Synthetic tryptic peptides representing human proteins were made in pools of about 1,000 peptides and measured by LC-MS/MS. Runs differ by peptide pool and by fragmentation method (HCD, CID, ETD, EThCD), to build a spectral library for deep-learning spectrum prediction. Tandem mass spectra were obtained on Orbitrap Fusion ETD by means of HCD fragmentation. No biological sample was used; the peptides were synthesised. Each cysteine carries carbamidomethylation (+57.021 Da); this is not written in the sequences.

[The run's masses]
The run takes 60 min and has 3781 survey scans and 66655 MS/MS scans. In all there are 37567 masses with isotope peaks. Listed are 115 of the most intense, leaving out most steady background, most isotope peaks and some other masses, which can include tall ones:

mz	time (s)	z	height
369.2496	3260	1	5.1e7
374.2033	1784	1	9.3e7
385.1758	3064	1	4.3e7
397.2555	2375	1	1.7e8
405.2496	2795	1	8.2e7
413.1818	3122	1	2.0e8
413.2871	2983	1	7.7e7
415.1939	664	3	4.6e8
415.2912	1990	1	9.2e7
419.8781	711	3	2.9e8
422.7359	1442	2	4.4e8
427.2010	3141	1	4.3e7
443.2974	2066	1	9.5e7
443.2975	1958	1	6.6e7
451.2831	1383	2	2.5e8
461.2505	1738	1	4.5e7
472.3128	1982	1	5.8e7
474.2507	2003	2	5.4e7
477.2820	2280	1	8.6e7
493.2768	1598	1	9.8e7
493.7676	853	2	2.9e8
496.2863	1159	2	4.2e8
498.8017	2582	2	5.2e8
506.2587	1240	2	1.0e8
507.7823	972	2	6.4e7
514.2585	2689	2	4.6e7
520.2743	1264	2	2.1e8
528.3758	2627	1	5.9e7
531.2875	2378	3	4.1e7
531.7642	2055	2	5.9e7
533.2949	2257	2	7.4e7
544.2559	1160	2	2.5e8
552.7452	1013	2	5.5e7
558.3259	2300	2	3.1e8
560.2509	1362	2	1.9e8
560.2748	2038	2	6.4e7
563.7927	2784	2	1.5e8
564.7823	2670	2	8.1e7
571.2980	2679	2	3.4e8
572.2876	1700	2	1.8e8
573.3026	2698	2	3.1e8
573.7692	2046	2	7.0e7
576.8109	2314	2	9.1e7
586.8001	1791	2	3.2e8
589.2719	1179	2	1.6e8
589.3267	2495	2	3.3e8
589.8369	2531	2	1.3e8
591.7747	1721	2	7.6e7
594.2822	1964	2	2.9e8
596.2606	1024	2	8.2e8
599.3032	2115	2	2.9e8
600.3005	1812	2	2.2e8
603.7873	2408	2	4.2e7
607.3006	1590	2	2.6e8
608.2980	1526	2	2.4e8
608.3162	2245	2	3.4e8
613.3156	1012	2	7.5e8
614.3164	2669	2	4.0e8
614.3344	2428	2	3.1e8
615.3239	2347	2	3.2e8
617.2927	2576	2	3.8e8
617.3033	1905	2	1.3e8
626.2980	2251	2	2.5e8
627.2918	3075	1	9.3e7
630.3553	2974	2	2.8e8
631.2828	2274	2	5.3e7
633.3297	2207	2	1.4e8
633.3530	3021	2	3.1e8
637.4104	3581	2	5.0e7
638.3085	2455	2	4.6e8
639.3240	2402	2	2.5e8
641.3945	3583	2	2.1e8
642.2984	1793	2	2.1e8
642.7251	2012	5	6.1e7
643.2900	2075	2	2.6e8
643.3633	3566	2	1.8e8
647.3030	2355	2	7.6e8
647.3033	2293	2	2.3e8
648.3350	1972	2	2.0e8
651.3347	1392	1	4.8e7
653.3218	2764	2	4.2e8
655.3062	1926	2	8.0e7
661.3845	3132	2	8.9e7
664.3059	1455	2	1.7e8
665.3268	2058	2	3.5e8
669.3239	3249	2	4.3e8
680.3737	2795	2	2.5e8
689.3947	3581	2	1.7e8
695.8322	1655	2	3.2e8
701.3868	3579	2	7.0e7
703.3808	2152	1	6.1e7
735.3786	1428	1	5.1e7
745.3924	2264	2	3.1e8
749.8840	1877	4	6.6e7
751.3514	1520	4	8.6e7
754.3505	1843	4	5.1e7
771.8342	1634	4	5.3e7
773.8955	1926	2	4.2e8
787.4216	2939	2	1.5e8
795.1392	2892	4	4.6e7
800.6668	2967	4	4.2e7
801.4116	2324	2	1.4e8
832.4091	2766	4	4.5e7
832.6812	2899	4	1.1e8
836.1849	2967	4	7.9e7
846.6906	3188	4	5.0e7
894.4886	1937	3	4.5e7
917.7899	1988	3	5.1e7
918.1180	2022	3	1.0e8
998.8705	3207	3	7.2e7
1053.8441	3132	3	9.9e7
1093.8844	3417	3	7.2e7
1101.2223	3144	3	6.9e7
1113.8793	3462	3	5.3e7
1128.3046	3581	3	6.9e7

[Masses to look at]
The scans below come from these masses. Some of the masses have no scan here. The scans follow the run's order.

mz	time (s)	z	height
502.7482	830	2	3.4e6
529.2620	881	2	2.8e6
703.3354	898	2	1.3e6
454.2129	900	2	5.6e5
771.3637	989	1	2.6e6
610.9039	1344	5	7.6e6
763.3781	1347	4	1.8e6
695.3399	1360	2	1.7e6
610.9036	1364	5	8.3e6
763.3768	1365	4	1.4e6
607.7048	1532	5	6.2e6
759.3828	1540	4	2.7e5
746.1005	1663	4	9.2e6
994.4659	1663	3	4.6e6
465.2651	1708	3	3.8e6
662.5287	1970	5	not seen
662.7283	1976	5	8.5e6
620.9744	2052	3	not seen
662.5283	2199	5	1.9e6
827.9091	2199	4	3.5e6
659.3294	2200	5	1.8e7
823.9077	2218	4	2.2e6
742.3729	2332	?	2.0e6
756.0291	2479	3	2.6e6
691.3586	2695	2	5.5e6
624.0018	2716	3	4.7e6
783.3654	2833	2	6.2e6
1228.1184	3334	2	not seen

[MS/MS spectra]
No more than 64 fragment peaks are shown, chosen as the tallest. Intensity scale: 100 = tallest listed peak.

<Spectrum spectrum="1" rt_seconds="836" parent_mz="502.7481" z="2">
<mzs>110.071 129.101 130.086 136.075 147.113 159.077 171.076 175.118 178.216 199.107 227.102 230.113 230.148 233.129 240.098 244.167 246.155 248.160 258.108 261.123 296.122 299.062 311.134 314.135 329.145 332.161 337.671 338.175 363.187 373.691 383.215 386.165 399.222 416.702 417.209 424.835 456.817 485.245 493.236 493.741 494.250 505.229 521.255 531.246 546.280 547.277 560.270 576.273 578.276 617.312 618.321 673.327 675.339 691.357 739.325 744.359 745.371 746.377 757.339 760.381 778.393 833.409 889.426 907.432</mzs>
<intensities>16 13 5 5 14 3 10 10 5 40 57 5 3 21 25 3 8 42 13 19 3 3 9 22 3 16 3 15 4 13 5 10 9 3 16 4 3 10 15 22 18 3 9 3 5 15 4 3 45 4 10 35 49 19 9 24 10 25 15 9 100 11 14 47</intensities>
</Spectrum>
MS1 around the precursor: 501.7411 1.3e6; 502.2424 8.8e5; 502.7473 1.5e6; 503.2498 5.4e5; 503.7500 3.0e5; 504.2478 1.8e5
Assignments: y8 at 778.393, b2 at 227.102, y9 at 907.432, y6 at 578.276, y2 at 248.160, a2 at 199.107, b3 at 314.135, prec-18(2+) at 493.741, y7 at 691.357, prec-18(2+) iso1 at 494.250, b8 at 757.339, y1 at 147.113, y9-18 at 889.426, y1-18 at 129.101, b8-18 at 739.325, y8-18 at 760.381, y5 at 521.255, y1-17 at 130.086, y3 at 363.187, y6-18 at 560.270, int(GT) at 159.077, b3-18 at 296.122, y2-18 at 230.148, y7-17(2+) at 337.671
Best hit: PESLGGTDTK, 0.99

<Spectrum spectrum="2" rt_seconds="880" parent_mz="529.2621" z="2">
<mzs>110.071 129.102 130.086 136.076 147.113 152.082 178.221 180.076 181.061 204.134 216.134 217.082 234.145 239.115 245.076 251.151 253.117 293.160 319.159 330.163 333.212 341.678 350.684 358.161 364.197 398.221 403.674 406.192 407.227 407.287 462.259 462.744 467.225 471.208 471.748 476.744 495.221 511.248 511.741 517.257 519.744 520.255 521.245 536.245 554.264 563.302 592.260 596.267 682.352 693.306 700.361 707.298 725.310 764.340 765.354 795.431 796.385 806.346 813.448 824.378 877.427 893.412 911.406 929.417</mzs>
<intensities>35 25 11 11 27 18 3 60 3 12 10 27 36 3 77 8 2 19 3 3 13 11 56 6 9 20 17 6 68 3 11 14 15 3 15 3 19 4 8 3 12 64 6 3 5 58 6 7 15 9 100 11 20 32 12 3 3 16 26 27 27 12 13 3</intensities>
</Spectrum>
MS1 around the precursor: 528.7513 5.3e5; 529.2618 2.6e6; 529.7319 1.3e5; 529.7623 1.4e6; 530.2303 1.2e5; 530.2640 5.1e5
Assignments: y6 at 700.361, b2 at 245.076, y7(2+) at 407.227, prec-18(2+) at 520.255, y5 at 563.302, y6(2+) at 350.684, y2 at 234.145, imm(H) at 110.071, b7 at 824.378, y1 at 147.113, a2 at 217.082, y7 at 813.448, y1-18 at 129.102, b6 at 725.310, y7-18(2+) at 398.221, b4 at 495.221, a4 at 467.225, y6-18 at 682.352, y8(2+) at 471.748, y8-18(2+) at 462.744, b8 at 911.406, y3 at 333.212, y1-17 at 130.086, b6-18 at 707.298, y6-18(2+) at 341.678, y4 at 462.259, y2-18 at 216.134, int(IH) at 251.151, b5 at 596.267, b3 at 358.161, a7 at 796.385, a3 at 330.163, int(HT) at 239.115, y7-18 at 795.431
Best hit: DEIHTEVSK, 0.99

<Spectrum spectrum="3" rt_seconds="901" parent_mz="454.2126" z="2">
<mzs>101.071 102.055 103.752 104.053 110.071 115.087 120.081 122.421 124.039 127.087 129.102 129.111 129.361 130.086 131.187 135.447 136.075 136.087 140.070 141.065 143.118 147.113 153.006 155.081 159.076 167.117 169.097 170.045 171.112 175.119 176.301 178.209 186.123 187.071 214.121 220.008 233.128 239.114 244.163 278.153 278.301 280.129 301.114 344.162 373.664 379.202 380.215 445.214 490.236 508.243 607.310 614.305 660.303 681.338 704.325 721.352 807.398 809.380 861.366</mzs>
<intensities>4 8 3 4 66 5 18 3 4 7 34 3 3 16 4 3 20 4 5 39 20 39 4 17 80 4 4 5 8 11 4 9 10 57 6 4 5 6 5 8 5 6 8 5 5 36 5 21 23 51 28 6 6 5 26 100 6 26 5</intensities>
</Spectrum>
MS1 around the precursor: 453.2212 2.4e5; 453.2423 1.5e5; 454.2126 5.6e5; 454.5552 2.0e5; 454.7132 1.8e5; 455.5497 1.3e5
Assignments: y6 at 721.352, a2 at 159.076, b2 at 187.071, y4 at 508.243, y1 at 147.113, y3 at 379.202, y1-18 at 129.102, y5 at 607.310, y6-17 at 704.325, y4-18 at 490.236, y1-17 at 130.086, int(NV-28) at 186.123, y2 at 278.153, b3 at 301.114, imm(E) at 102.055, int(NV) at 214.121, imm(M) at 104.053
Best hit: GENVETMK, 0.99

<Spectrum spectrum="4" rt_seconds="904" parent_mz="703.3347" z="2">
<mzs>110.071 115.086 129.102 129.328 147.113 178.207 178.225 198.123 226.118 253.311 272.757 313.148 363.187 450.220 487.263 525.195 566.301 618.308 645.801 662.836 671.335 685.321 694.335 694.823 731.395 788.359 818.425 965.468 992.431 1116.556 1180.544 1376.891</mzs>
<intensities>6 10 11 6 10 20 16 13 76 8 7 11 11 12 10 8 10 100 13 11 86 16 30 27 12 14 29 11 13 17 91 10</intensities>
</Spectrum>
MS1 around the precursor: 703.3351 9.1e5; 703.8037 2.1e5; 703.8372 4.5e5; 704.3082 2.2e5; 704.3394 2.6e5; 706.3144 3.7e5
Assignments: y6 at 618.308, y11 at 1180.544, prec-64(2+) at 671.335, b2 at 226.118, prec-18(2+) at 694.335, y8 at 818.425, prec-17(2+) at 694.823, y11-64 at 1116.556, b7 at 788.359, a2 at 198.123, y12-18(2+) at 645.801, y4 at 450.220, y7 at 731.395, b3 at 313.148, y3 at 363.187, y1-18 at 129.102, y9 at 965.468, y1 at 147.113
Best hit: PQSQM[Oxidation]SLPASSEK, 0.99

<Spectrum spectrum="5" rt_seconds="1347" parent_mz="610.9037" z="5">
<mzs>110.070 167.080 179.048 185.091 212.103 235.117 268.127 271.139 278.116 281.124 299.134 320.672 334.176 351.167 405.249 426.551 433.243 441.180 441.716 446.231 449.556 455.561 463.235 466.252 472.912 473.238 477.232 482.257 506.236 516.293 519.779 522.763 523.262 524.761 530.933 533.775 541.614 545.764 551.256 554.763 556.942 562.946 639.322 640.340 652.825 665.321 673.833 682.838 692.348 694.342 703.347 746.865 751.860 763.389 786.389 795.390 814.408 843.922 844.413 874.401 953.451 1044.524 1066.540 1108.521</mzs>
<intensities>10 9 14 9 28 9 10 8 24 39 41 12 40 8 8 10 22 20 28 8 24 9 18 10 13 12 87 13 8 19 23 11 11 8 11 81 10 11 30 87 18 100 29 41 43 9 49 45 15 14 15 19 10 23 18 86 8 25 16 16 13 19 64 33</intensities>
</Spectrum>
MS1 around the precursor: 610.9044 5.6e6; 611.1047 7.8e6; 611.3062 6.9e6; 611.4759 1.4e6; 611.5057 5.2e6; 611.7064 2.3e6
Assignments: y16(3+) at 562.946, b10(2+) at 477.232, y10(2+) at 554.763, y15(2+) at 795.390, b11(2+) at 533.775, b11 at 1066.540, b14-18(2+) at 673.833, b14(2+) at 682.838, y12(2+) at 652.825, y6 at 640.340, int(PNS) at 299.134, int(PNS-18) at 281.124, y10 at 1108.521, b6 at 551.256, b13(2+) at 639.322, int(PN) at 212.103, b9(2+) at 441.716, y16(2+) at 843.922, y15-64(2+) at 763.389, y10-64 at 1044.524, y14(2+) at 746.865, int(PPHAI) at 516.293, y15-18(2+) at 786.389, y16(2+) iso1 at 844.413, y8 at 874.401, y13(2+) at 703.347, y13-18(2+) at 694.342, int(PSTPV) at 482.257, b10 at 953.451, y6(2+) at 320.672, a6 at 523.262, y10-64(2+) at 522.763, imm(H) at 110.070, b13(3+) at 426.551, b14(3+) at 455.561, int(HP) at 235.117, int(SP) at 185.091, int(SP-18) at 167.080, y4 at 446.231, y9(2+) at 506.236, b17-18(2+) at 814.408
Best hit: PGSTAHPPHAIPNSPPSTPVPHSM[Oxidation]PPSPSR, 0.99

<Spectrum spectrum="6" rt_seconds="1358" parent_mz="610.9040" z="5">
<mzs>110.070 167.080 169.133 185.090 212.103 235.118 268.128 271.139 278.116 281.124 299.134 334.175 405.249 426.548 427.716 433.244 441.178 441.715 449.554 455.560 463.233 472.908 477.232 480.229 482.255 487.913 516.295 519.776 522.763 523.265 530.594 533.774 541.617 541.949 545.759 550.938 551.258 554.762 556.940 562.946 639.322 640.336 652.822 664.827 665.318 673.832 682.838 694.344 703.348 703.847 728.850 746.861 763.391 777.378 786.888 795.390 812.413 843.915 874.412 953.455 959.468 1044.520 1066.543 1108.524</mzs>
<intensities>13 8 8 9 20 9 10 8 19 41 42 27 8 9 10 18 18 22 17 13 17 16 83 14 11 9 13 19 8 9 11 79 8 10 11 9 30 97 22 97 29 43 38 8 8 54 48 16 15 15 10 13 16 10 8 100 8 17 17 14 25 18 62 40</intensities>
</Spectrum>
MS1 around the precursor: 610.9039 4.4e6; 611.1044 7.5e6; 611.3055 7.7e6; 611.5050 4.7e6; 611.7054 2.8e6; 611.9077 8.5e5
Same precursor as scan 5 and at about the same time. The peaks in common include scan 5's y10, y10(2+), y12(2+), y13(2+), y14(2+), y15(2+), y16(2+) and y16(3+).
Assignments: y15(2+) at 795.390, y16(3+) at 562.946, y10(2+) at 554.762, b10(2+) at 477.232, b11(2+) at 533.774, b11 at 1066.543, b14-18(2+) at 673.832, b14(2+) at 682.838, y6 at 640.336, int(PNS) at 299.134, int(PNS-18) at 281.124, y10 at 1108.524, y12(2+) at 652.822, b6 at 551.258, b13(2+) at 639.322, b29(3+) at 959.468, b9(2+) at 441.715, int(PN) at 212.103, y10-64 at 1044.520, y8 at 874.412, y16(2+) at 843.915, y15-64(2+) at 763.391, y13-18(2+) at 694.344, y13(2+) iso1 at 703.847, y13(2+) at 703.348, b10 at 953.455, int(PPHAI) at 516.295, y14(2+) at 746.861, imm(H) at 110.070, b14(3+) at 455.560, int(PSTPV) at 482.255, y10-18(2+) at 545.759, y15(3+) at 530.594, a6 at 523.265, b15(3+) at 487.913, b13(3+) at 426.548, int(HP) at 235.118, int(SP) at 185.090, int(SP-18) at 167.080, y10-64(2+) at 522.763
Best hit: PGSTAHPPHAIPNSPPSTPVPHSM[Oxidation]PPSPSR, 0.90

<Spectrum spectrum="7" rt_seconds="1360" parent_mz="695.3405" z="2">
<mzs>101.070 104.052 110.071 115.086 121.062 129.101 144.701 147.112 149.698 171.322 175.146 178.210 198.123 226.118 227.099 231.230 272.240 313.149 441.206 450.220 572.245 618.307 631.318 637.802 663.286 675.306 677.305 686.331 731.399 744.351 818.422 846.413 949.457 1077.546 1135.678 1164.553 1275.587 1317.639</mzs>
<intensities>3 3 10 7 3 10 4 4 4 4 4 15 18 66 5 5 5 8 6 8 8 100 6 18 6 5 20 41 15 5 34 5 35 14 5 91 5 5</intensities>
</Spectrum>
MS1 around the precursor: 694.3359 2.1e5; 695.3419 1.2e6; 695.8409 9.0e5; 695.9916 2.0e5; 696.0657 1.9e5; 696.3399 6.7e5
Against scan 4, the neutral mass is about 15.99 Da lighter. The peaks in common include scan 4's b2, b3, y1, y4, y6, y7 and y8. Shifted by that mass: scan 4's y11 to 1164.553.
Assignments: y6 at 618.307, y11 at 1164.553, b2 at 226.118, prec-18(2+) at 686.331, y9 at 949.457, y8 at 818.422, a2 at 198.123, y12-18(2+) at 637.802, y7 at 731.399, y1-18 at 129.101, y4 at 450.220, b3 at 313.149, b5 at 572.245, b4 at 441.206, y12-17 at 1275.587, y1 at 147.112, imm(Q) at 101.070, imm(M) at 104.052
Best hit: PQSQMSLPASSEK, 0.99

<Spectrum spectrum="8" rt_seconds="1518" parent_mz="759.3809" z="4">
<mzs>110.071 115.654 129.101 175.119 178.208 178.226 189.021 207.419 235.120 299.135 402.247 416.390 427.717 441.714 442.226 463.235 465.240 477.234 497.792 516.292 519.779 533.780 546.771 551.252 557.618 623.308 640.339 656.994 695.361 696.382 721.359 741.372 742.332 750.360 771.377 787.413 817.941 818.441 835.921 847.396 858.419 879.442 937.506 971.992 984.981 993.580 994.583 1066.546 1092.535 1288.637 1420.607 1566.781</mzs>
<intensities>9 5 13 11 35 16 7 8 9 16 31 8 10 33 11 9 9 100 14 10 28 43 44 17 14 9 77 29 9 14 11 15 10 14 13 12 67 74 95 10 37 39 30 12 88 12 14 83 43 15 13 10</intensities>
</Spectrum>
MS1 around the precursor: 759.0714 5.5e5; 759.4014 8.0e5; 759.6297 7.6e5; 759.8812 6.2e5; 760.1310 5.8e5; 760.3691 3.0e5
Relative to scan 5, the neutral mass is about 15.99 Da lighter. Shared peaks include that scan's b6, b9(2+), b10(2+), b11, b11(2+) and y6. Moved by the same mass, divided by the ion's charge: scan 5's y8 to 858.419, y10 to 1092.535, y10(2+) to 546.771, y13(2+) to 695.361, y15(2+) to 787.413.
Assignments: b10(2+) at 477.234, y16(2+) at 835.921, y19(2+) at 984.981, b11 at 1066.546, y6 at 640.339, y10(2+) at 546.771, b11(2+) at 533.780, y10 at 1092.535, y17(2+) at 879.442, y8 at 858.419, b9(2+) at 441.714, y19(3+) at 656.994, b6 at 551.252, int(PNS) at 299.135, y12 at 1288.637, y16(3+) at 557.618, y7 at 771.377, b20(2+) at 971.992, y15(2+) at 787.413, y1 at 175.119, int(PPHAI) at 516.292, y6-17 at 623.308, int(HP) at 235.120, imm(H) at 110.071, y13(2+) at 695.361
Best hit: PGSTAHPPHAIPNSPPSTPVPHSMPPSPSR, 0.90

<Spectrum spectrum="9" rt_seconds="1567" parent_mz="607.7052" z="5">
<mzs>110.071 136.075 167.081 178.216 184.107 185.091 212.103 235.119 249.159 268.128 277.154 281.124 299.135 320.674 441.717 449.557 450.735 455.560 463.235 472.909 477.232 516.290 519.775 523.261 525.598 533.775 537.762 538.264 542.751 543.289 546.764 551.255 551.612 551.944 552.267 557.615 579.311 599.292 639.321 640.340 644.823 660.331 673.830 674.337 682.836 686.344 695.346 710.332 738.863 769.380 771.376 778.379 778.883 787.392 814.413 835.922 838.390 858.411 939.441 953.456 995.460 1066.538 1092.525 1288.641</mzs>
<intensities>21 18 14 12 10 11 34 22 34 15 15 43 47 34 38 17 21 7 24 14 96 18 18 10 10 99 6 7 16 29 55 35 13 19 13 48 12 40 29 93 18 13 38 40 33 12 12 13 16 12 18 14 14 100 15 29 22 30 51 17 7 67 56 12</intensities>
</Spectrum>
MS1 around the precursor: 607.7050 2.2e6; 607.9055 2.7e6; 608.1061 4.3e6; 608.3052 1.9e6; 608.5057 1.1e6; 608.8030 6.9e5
Same neutral mass as scan 8, in a different charge state. Recurring here: scan 8's y7, y8, y10, y10(2+), y12, y13(2+), y16(2+) and y16(3+).
Assignments: y15(2+) at 787.392, b11(2+) at 533.775, b10(2+) at 477.232, y6 at 640.340, b11 at 1066.538, y10 at 1092.525, y10(2+) at 546.764, y16(3+) at 557.615, int(PNS) at 299.135, int(PNS-18) at 281.124, b14-18(2+) iso1 at 674.337, b9(2+) at 441.717, b14-18(2+) at 673.830, b6 at 551.255, y6(2+) at 320.674, int(PN) at 212.103, b14(2+) at 682.836, y8 at 858.411, b13(2+) at 639.321, y5 at 543.289, y16(2+) at 835.922, int(HP) at 235.119, imm(H) at 110.071, int(PPHAI) at 516.290, y7 at 771.376, y12(2+) at 644.823, b10 at 953.456, y14(2+) at 738.863, y15-17(2+) at 778.883, int(SP-18) at 167.081, y15-18(2+) at 778.379, b6 iso1 at 552.267, y13(2+) at 695.346, y13-18(2+) at 686.344, int(PPSTPV) at 579.311, y12 at 1288.641, int(SP) at 185.091, int(PN-28) at 184.107, a6 at 523.261, b14(3+) at 455.560, y9 at 995.460, y10-18(2+) iso1 at 538.264, y10-18(2+) at 537.762
Best hit: PGSTAHPPHAIPNSPPSTPVPHSMPPSPSR, 0.99

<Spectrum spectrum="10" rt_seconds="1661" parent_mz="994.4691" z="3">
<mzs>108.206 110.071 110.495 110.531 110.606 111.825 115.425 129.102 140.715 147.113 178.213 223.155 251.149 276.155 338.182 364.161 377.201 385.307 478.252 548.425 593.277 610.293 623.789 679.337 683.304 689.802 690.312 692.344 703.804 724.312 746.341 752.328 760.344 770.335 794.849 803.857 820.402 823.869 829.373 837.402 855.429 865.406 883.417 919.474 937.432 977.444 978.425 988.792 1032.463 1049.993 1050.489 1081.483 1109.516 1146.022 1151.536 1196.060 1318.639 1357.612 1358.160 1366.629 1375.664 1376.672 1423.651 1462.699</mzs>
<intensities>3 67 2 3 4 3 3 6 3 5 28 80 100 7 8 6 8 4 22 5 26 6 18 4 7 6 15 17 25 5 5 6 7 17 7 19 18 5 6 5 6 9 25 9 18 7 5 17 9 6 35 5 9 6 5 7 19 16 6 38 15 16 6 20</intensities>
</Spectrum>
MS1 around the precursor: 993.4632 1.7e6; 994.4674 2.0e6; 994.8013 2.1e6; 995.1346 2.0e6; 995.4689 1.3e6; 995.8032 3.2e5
Assignments: b2 at 251.149, a2 at 223.155, imm(H) at 110.071, y5 at 593.277, b8 at 883.417, b12(2+) at 703.804, y4 at 478.252, y14 at 1462.699, b14(2+) at 803.857, y12 at 1318.639, b11(2+) at 623.789, y7 at 820.402, prec-17(3+) at 988.792, y6 at 692.344, b7 at 770.335, y13 iso1 at 1376.672, y13 at 1375.664, b10 at 1109.516, y8 at 919.474, b8-18 at 865.406, y3 at 377.201, b3 at 338.182, b6 at 683.304, b14-18(2+) at 794.849, b13(2+) at 760.344, y2 at 276.155, y19(2+) at 1049.993, y1-18 at 129.102, a8 at 855.429, int(PEH) at 364.161, b7-18 at 752.328, y1 at 147.113, b20(2+) at 1081.483, int(PEHCLS) at 724.312, y13-18(2+) at 679.337
Best hit: HLSESESLPEHCLSGPSSQVQVDTTEK, 0.99

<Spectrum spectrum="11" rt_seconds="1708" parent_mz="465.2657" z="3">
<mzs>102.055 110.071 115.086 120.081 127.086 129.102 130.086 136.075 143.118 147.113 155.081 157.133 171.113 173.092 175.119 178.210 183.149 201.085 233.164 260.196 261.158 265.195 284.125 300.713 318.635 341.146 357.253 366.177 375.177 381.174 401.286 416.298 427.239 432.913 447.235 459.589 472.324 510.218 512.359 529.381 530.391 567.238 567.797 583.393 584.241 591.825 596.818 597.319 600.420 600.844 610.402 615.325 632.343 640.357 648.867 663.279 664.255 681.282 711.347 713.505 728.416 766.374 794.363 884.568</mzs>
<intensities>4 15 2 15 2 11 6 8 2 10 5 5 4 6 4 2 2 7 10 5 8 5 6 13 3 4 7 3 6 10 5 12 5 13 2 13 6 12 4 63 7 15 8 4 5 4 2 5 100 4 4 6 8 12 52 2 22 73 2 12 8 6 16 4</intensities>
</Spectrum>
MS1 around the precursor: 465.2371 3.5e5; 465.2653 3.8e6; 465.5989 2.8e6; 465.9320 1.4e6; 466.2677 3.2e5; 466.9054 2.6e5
Assignments: y5 at 600.420, b7 at 681.282, y4 at 529.381, y12(2+) at 648.867, b7-17 at 664.255, b8 at 794.363, b6 at 567.238, y12(3+) at 432.913, prec-17(3+) at 459.589, y5(2+) at 300.713, y6 at 713.505, y12-17(2+) at 640.357, b5 at 510.218, y3 at 416.298, y1-18 at 129.102, y1 at 147.113, b4 at 381.174, b11(2+) at 567.797, y4 iso1 at 530.391, y6(2+) at 357.253, a8 at 766.374, y1-17 at 130.086, int(PGE) at 284.125, y4(2+) at 265.195, int(PG) at 155.081, y2 at 260.196, y4-17 at 512.359, y8 at 884.568, y11-17(2+) at 591.825, imm(E) at 102.055, y5-17 at 583.393, b7-18 at 663.279, int(PG-28) at 127.086
Best hit: PPGEEGNIAIRIK, 0.99

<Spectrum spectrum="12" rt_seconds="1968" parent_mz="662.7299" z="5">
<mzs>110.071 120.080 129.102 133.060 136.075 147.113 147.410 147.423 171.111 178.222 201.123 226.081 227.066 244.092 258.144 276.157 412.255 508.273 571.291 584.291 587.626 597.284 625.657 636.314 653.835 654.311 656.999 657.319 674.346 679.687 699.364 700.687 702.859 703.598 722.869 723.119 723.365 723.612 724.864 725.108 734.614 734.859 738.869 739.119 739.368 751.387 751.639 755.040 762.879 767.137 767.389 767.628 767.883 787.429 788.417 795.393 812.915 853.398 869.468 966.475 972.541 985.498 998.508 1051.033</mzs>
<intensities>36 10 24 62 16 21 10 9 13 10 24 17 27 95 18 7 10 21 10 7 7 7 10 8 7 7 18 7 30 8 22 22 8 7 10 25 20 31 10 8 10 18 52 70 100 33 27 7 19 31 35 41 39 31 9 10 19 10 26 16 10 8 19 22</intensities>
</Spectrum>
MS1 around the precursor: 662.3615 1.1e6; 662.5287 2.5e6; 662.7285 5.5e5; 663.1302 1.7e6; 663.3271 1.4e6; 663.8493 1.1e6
Assignments: b2 at 244.092, imm(H) at 110.071, y7 at 787.429, y6 at 674.346, b2-17 at 227.066, y1-18 at 129.102, y18(3+) at 700.687, y1 at 147.113, y2-18 at 258.144, b2-18 at 226.081, imm(F) at 120.080, y9 at 972.541, y2 at 276.157, y6-17 at 657.319, y15(3+) at 587.626
Best hit: DQLGSSFHSHLPELHM[Oxidation]FQTQGKIGNQVEK as its M+1 isotope, 0.85

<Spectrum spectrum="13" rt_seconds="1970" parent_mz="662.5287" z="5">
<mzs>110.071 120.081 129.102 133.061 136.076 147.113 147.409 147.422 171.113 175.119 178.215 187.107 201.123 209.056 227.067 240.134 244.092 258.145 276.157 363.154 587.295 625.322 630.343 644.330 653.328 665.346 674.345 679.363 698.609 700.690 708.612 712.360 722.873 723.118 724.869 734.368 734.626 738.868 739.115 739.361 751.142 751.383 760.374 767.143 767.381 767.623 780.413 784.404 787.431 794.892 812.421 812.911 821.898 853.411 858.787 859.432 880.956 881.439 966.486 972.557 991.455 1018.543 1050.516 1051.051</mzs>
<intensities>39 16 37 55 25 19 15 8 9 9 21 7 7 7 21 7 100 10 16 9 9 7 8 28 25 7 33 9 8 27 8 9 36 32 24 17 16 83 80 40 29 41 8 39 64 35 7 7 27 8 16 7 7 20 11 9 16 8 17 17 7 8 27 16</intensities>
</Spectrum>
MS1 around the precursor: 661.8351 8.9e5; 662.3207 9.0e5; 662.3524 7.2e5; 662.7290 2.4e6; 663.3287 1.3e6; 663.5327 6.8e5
Assignments: b2 at 244.092, y13(2+) at 738.868, y13(2+) iso1 at 739.361, imm(H) at 110.071, y1-18 at 129.102, y6 at 674.345, y18(3+) at 700.690, y18(2+) at 1050.516, y7 at 787.431, b2-17 at 227.067, y1 at 147.113, y9 at 972.557, imm(F) at 120.081, y14(2+) at 812.421, y15(2+) at 880.956, y2 at 276.157, y22(3+) at 858.787, y2-18 at 258.145, y18-64(2+) at 1018.543, y14(2+) iso1 at 812.911, y16(3+) at 625.322, y12(2+) at 665.346, y14-64(2+) at 780.413
Best hit: DQLGSSFHSHLPELHM[Oxidation]FQTQGKIGNQVEK, 0.90

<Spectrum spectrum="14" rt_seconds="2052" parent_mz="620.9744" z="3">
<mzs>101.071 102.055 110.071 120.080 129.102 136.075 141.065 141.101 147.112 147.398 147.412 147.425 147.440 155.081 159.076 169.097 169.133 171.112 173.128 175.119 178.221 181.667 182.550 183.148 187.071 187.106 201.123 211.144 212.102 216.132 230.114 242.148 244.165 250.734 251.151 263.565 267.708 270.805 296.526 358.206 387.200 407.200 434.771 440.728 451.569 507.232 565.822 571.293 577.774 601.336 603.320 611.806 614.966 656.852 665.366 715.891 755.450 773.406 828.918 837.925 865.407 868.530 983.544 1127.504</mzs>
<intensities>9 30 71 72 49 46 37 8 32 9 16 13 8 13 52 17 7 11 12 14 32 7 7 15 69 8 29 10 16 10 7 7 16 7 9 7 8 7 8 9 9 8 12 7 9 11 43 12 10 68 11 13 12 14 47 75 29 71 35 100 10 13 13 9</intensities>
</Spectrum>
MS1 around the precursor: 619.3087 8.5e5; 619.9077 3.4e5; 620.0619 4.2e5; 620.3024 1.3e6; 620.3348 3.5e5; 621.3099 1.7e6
Assignments: y15(2+) at 837.925, y13(2+) at 715.891, imm(F) at 120.080, y14(2+) at 773.406, b2 at 187.071, y11(2+) at 601.336, a2 at 159.076, y1-18 at 129.102, y12(2+) at 665.366, y10(2+) at 565.822, y15-18(2+) at 828.918, y1 at 147.112, imm(E) at 102.055, y7 at 755.450, int(NP) at 212.102, y2 at 244.165, y12-17(2+) at 656.852, y8 at 868.530, y8(2+) at 434.771, prec-18(3+) at 614.966, int(IG) at 171.112, imm(Q) at 101.071, y3 at 358.206, int(TQ) at 230.114, int(IGA) at 242.148
Best hit: GEEDTQAFDIGALRNPK, 0.99

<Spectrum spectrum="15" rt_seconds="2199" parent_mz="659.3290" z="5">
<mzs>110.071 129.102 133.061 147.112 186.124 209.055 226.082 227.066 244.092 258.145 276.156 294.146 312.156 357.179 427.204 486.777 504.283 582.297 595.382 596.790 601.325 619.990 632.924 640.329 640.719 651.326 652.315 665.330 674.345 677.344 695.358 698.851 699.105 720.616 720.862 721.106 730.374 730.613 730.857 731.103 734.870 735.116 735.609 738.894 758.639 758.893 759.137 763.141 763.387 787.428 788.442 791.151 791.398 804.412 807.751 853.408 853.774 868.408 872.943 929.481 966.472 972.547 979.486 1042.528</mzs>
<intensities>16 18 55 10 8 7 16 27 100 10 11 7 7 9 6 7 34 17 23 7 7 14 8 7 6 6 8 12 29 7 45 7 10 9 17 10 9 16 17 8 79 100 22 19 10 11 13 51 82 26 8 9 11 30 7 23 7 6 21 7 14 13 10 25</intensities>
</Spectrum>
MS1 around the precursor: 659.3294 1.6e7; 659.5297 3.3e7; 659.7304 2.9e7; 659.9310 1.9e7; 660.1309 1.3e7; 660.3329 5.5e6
Relative to scan 13, this peptide measures about 16.00 Da lighter. Recurring here: that scan's b2, y1, y2, y6, y7 and y9. Moved by the same mass, divided by the ion's charge: scan 13's y14(2+) to 804.412, y15(2+) to 872.943, y16(3+) to 619.990, y18(2+) to 1042.528, y18(3+) to 695.358.
Assignments: b2 at 244.092, y18(3+) at 695.358, y14(2+) at 804.412, y6 at 674.345, b2-17 at 227.066, y7 at 787.428, y18(2+) at 1042.528, y15(2+) at 872.943, y13(2+) at 738.894, y1-18 at 129.102, y15(3+) at 582.297, b2-18 at 226.082, imm(H) at 110.071, y16(3+) at 619.990, y9 at 972.547, y2 at 276.156, y26(3+) at 979.486, y1 at 147.112, y2-18 at 258.145, b3 at 357.179, y13-17(2+) at 730.374, int(GK) at 186.124, y7 iso1 at 788.442, y9(2+) at 486.777, y21(3+) at 807.751, y11(2+) at 601.325, y16(2+) at 929.481
Best hit: DQLGSSFHSHLPELHMFQTQGKIGNQVEK, 0.99

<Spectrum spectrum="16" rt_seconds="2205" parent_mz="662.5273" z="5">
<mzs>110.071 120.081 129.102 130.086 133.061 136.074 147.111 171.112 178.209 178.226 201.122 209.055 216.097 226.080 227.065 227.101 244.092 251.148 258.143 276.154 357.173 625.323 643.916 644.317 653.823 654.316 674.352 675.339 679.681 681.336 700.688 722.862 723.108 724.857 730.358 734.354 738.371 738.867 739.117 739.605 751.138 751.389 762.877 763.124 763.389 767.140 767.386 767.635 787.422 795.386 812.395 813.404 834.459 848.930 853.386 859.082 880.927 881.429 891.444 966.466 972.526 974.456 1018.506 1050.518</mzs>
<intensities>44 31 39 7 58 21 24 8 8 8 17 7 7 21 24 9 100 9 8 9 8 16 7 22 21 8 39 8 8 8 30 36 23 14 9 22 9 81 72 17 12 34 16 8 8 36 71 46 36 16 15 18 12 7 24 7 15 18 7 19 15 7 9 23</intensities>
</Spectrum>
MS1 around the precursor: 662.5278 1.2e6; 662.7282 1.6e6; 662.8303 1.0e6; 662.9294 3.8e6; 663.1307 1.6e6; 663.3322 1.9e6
Same precursor as scan 13, but 4 min later. The peaks in common include scan 13's y1, y2, y6, y7, y13(2+), y16(3+), y18(2+) and y18(3+).
Assignments: b2 at 244.092, y13(2+) at 738.867, imm(H) at 110.071, y1-18 at 129.102, y6 at 674.352, y7 at 787.422, imm(F) at 120.081, y18(3+) at 700.688, b2-17 at 227.065, y1 at 147.111, y18(2+) at 1050.518, b2-18 at 226.080, b12(2+) at 653.823, y15(2+) iso1 at 881.429, y16(3+) at 625.323, y15(2+) at 880.927, y14(2+) at 812.395, y9 at 972.526, int(HL) at 251.148, y19(3+) at 738.371, y13-17(2+) at 730.358, int(PE) at 227.101, y2 at 276.154, b12(2+) iso1 at 654.316, int(LG) at 171.112, b3 at 357.173, y2-18 at 258.143, y15-64(2+) at 848.930, a2 at 216.097, y1-17 at 130.086
Best hit: DQLGSSFHSHLPELHM[Oxidation]FQTQGKIGNQVEK, 0.99

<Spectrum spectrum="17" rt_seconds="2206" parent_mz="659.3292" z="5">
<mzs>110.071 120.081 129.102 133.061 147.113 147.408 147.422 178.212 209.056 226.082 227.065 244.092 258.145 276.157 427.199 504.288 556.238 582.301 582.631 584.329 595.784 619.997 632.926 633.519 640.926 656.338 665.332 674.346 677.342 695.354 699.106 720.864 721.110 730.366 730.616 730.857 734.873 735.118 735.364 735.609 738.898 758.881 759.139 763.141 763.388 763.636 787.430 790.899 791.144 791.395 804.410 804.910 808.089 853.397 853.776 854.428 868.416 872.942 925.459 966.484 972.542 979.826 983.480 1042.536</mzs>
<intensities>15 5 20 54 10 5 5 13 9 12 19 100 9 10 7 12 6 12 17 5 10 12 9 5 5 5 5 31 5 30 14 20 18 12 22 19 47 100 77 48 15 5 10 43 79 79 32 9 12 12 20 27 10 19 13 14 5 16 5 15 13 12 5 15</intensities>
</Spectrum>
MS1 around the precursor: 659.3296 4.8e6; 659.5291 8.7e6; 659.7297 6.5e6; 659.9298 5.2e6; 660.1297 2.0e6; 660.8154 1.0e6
The same precursor as scan 15 and at about the same time. Shared peaks include scan 15's y9, y13(2+), y14(2+), y15(2+), y15(3+), y16(3+), y18(2+) and y18(3+).
Assignments: b2 at 244.092, y7 at 787.430, y6 at 674.346, y18(3+) at 695.354, y14(2+) iso1 at 804.910, y1-18 at 129.102, y14(2+) at 804.410, y13-17(2+) iso1 at 730.857, b2-17 at 227.065, y15(3+) iso1 at 582.631, y15(2+) at 872.942, y13(2+) at 738.898, y18(2+) at 1042.536, imm(H) at 110.071, y9 at 972.542, b2-18 at 226.082, y15(3+) at 582.301, y13-17(2+) at 730.366, y16(3+) at 619.997, y1 at 147.113, y2 at 276.157, y2-18 at 258.145, y6-18 at 656.338, imm(F) at 120.081
Best hit: DQLGSSFHSHLPELHMFQTQGKIGNQVEK, 0.90

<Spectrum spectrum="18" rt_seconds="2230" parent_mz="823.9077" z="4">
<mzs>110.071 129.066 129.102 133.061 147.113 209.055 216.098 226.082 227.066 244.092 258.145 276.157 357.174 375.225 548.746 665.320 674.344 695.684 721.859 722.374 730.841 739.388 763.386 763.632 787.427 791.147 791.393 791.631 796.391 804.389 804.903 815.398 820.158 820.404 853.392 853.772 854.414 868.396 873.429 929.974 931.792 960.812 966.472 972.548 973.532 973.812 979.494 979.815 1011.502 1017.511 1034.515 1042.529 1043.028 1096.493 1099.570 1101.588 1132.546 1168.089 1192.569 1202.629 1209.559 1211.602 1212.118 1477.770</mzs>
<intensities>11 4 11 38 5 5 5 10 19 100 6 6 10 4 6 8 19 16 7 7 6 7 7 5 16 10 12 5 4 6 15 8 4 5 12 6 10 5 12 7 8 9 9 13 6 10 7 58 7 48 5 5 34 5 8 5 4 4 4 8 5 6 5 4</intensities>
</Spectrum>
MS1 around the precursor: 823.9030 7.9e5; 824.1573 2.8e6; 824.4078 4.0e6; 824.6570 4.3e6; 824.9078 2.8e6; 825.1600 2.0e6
Same neutral mass as scan 15, at another charge. Shared peaks include that scan's b3, y1, y2, y6, y7, y9, y18(2+) and y26(3+).
Assignments: b2 at 244.092, y6 at 674.344, b2-17 at 227.066, y7 at 787.427, y9 at 972.548, imm(H) at 110.071, y1-18 at 129.102, b3 at 357.174, b2-18 at 226.082, y21-17(2+) at 1202.629, y26(3+) at 979.494, b10(2+) at 548.746, y2-18 at 258.145, y2 at 276.157, y18(2+) at 1042.529, b11 at 1209.559, b10 at 1096.493, y1 at 147.113, a2 at 216.098, y3 at 375.225
Best hit: DQLGSSFHSHLPELHMFQTQGKIGNQVEK, 0.90

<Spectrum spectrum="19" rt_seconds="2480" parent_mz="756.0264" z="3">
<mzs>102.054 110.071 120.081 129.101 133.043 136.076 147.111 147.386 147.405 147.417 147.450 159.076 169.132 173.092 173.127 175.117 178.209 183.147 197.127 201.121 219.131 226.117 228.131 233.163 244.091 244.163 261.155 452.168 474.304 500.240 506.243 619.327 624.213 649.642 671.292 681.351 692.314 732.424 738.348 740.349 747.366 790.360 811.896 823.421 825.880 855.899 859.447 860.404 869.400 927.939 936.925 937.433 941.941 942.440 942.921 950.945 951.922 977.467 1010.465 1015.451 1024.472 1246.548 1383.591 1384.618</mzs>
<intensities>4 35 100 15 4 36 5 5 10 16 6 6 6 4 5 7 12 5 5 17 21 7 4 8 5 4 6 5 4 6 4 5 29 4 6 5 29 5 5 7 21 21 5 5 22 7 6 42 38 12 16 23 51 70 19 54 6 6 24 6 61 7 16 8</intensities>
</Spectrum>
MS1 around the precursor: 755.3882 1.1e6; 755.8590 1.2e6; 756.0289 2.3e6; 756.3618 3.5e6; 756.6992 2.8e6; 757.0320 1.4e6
Assignments: imm(F) at 120.081, b19-17(2+) at 942.440, b20(2+) at 1024.472, b19(2+) at 950.945, b19-18(2+) at 941.941, b18-18(2+) at 860.404, b18(2+) at 869.400, imm(Y) at 136.076, imm(H) at 110.071, b6 at 624.213, b14(2+) at 692.314, y19-17(2+) at 1010.465, b17(2+) at 825.880, y2 at 219.131, b16(2+) at 790.360, y2-18 at 201.121, b14 at 1383.591, int(FL-28) at 233.163, b13 at 1246.548, int(PV-28) at 169.132, b20-18(2+) at 1015.451, int(FL) at 261.155, int(AS) at 159.076, int(GPCH) at 452.168, int(PV) at 197.127, int(NI) at 228.131, imm(C(cam)) at 133.043
Best hit: GDGPCHPAAGVNIHPVASYFLS, 0.90

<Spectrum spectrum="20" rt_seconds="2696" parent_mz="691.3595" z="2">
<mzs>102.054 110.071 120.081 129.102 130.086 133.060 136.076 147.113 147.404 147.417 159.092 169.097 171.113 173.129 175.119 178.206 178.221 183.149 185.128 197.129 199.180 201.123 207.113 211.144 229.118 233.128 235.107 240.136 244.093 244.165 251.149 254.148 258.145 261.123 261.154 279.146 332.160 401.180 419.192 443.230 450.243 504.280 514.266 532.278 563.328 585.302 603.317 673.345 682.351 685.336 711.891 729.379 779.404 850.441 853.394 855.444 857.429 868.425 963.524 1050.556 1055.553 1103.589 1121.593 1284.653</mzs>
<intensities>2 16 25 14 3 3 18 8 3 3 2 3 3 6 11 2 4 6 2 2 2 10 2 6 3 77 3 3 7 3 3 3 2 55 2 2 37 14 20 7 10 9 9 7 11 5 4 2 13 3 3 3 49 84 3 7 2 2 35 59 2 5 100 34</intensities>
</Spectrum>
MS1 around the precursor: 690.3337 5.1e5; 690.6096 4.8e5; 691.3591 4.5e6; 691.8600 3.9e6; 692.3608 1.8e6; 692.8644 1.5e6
Assignments: y10 at 1121.593, y7 at 850.441, a2 at 233.128, y9 at 1050.556, b2 at 261.123, y6 at 779.404, b3 at 332.160, y8 at 963.524, y11 at 1284.653, imm(F) at 120.081, b4 at 419.192, imm(Y) at 136.076, b4-18 at 401.180, prec-18(2+) at 682.351, y4 at 563.328, y1 at 175.119, int(SL) at 201.123, y3 at 450.243, b5-18 at 514.266, a5 at 504.280, b5 at 532.278, int(SL-28) at 173.129, y10-18 at 1103.589, b6-18 at 585.302, b6 at 603.317, int(YA) at 235.107, int(YA-28) at 207.113, int(LA) at 185.128, imm(E) at 102.054
Best hit: PYASLASELFQR, 0.99

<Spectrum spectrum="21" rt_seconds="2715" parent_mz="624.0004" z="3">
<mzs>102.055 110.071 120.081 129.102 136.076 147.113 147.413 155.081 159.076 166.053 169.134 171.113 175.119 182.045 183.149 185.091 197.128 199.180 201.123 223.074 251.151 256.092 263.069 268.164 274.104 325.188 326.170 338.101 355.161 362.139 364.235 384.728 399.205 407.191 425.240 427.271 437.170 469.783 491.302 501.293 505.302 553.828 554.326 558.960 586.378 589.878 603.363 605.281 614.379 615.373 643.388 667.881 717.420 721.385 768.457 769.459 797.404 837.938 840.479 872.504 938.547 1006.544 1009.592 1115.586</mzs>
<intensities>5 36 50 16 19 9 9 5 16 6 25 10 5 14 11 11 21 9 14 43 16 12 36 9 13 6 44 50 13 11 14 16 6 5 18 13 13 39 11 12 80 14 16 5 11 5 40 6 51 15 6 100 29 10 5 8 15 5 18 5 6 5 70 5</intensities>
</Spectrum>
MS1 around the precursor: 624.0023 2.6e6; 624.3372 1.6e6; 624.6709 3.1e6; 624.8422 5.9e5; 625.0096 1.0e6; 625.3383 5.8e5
Assignments: b13(2+) at 667.881, b10(2+) at 505.302, b10 at 1009.592, b5 at 614.379, y3 at 338.101, int(PVE) at 326.170, y2 at 223.074, b12(2+) at 603.363, b9(2+) at 469.783, imm(H) at 110.071, int(DM[Oxidation]) at 263.069, b14(2+) at 717.420, int(PV-28) at 169.134, int(PV) at 197.128, int(PVEV) at 425.240, b2 at 251.151, b11(2+) iso1 at 554.326, b7(2+) at 384.728, y2-64 at 159.076, b5 iso1 at 615.373, y8-64 at 797.404, b11(2+) at 553.828, b3 at 364.235, y3-64 at 274.104, y4 at 437.170, b4 at 501.293, a5 at 586.378, int(VDM[Oxidation]) at 362.139, int(GL) at 171.113, int(LPG) at 268.164, int(PGLG) at 325.188, b9 at 938.547, imm(E) at 102.055, int(PG) at 155.081, b7 at 768.457
Best hit: HLLHLPGLGAPVEVVDM[Oxidation]G, 0.99

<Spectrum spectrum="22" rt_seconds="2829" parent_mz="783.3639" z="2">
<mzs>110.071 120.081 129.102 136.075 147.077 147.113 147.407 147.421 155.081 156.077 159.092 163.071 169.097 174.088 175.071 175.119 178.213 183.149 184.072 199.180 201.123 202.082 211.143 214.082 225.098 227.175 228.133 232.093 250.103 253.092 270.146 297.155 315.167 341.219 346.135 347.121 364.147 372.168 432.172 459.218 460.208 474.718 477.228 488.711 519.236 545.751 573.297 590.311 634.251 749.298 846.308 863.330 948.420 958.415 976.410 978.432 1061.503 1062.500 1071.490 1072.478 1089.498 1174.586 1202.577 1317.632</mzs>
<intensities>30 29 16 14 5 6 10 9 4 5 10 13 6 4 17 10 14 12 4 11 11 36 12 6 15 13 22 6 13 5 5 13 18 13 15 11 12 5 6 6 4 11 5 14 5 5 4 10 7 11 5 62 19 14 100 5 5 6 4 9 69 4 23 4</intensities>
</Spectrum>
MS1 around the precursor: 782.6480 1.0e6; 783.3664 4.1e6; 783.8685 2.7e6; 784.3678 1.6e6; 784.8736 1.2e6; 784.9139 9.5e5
Assignments: b8 at 976.410, b9 at 1089.498, b7 at 863.330, int(NS) at 202.082, imm(H) at 110.071, imm(F) at 120.081, b10 at 1202.577, int(NI) at 228.133, a8 at 948.420, int(LNS) at 315.167, int(SS) at 175.071, b2 at 225.098, y4-18 at 346.135, b8(2+) at 488.711, b8-18 at 958.415, int(LNS-18) at 297.155, int(IL) at 227.175, y3 at 250.103, int(NIL) at 341.219, y2 at 163.071, y4 at 364.147, y4-17 at 347.121, b6 at 749.298, int(IL-28) at 199.180, y6 at 590.311, b9-17 at 1072.478, b5 at 634.251, y3-18 at 232.093, b7(2+) at 432.172, y5-18 at 459.218, a9 iso1 at 1062.500, b3 at 372.168, b7-17 at 846.308, int(SS-28) at 147.077, b4 at 519.236, a9 at 1061.503, y5 at 477.228, a10 at 1174.586, int(NS-28) at 174.088, b9-18 at 1071.490, int(NS-18) at 184.072, y5-17 at 460.208, y6-17 at 573.297
Best hit: HSFFDDNILLNSSG, 0.99

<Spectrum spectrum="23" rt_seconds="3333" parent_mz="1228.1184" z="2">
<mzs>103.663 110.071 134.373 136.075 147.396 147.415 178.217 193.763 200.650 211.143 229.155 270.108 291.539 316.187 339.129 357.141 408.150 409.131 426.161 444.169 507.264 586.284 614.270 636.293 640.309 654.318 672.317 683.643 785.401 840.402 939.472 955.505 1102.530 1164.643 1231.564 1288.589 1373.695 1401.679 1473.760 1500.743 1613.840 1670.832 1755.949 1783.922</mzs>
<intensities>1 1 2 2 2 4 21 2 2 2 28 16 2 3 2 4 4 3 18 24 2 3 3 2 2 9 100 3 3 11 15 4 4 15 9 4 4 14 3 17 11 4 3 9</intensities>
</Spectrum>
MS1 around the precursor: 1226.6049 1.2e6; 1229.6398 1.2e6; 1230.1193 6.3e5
Assignments: y7 at 672.317, y2 at 229.155, int(PGDSS) at 444.169, b15 at 1500.743, int(PGD) at 270.108, b10 at 939.472, b14 at 1401.679, b9 at 840.402, b16 at 1613.840, b7 at 654.318, b12 at 1231.564, b18 at 1783.922, y10 at 955.505, b11 at 1102.530, b13 at 1288.589, a14 at 1373.695, b17 at 1670.832, int(PGDS) at 357.141, y8 at 785.401, a18 at 1755.949, y3 at 316.187, b6 at 507.264, imm(Y) at 136.075, y2-18 at 211.143, imm(H) at 110.071
Best hit: ALGHGAFGEVYEGLVIGLPGDSSPL, 0.90

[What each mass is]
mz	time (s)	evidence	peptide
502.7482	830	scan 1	PESLGGTDTK
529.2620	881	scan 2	DEIHTEVSK
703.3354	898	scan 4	PQSQM[Oxidation]SLPASSEK
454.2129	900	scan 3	GENVETMK
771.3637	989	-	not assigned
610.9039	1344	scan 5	PGSTAHPPHAIPNSPPSTPVPHSM[Oxidation]PPSPSR
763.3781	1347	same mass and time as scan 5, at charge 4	PGSTAHPPHAIPNSPPSTPVPHSM[Oxidation]PPSPSR
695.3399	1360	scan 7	PQSQMSLPASSEK
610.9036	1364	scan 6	PGSTAHPPHAIPNSPPSTPVPHSM[Oxidation]PPSPSR
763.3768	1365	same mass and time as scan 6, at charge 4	PGSTAHPPHAIPNSPPSTPVPHSM[Oxidation]PPSPSR
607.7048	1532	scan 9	PGSTAHPPHAIPNSPPSTPVPHSMPPSPSR
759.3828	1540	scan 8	PGSTAHPPHAIPNSPPSTPVPHSMPPSPSR
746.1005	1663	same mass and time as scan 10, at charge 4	HLSESESLPEHCLSGPSSQVQVDTTEK
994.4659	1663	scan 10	HLSESESLPEHCLSGPSSQVQVDTTEK
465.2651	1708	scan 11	PPGEEGNIAIRIK
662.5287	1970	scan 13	DQLGSSFHSHLPELHM[Oxidation]FQTQGKIGNQVEK
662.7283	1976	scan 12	DQLGSSFHSHLPELHM[Oxidation]FQTQGKIGNQVEK as its M+1 isotope
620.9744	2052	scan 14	GEEDTQAFDIGALRNPK
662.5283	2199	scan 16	DQLGSSFHSHLPELHM[Oxidation]FQTQGKIGNQVEK
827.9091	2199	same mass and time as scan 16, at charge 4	DQLGSSFHSHLPELHM[Oxidation]FQTQGKIGNQVEK
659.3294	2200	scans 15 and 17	DQLGSSFHSHLPELHMFQTQGKIGNQVEK
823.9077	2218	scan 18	DQLGSSFHSHLPELHMFQTQGKIGNQVEK
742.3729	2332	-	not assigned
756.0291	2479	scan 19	GDGPCHPAAGVNIHPVASYFLS
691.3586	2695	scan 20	PYASLASELFQR
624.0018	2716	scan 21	HLLHLPGLGAPVEVVDM[Oxidation]G
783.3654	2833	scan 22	HSFFDDNILLNSSG
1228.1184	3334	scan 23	ALGHGAFGEVYEGLVIGLPGDSSPL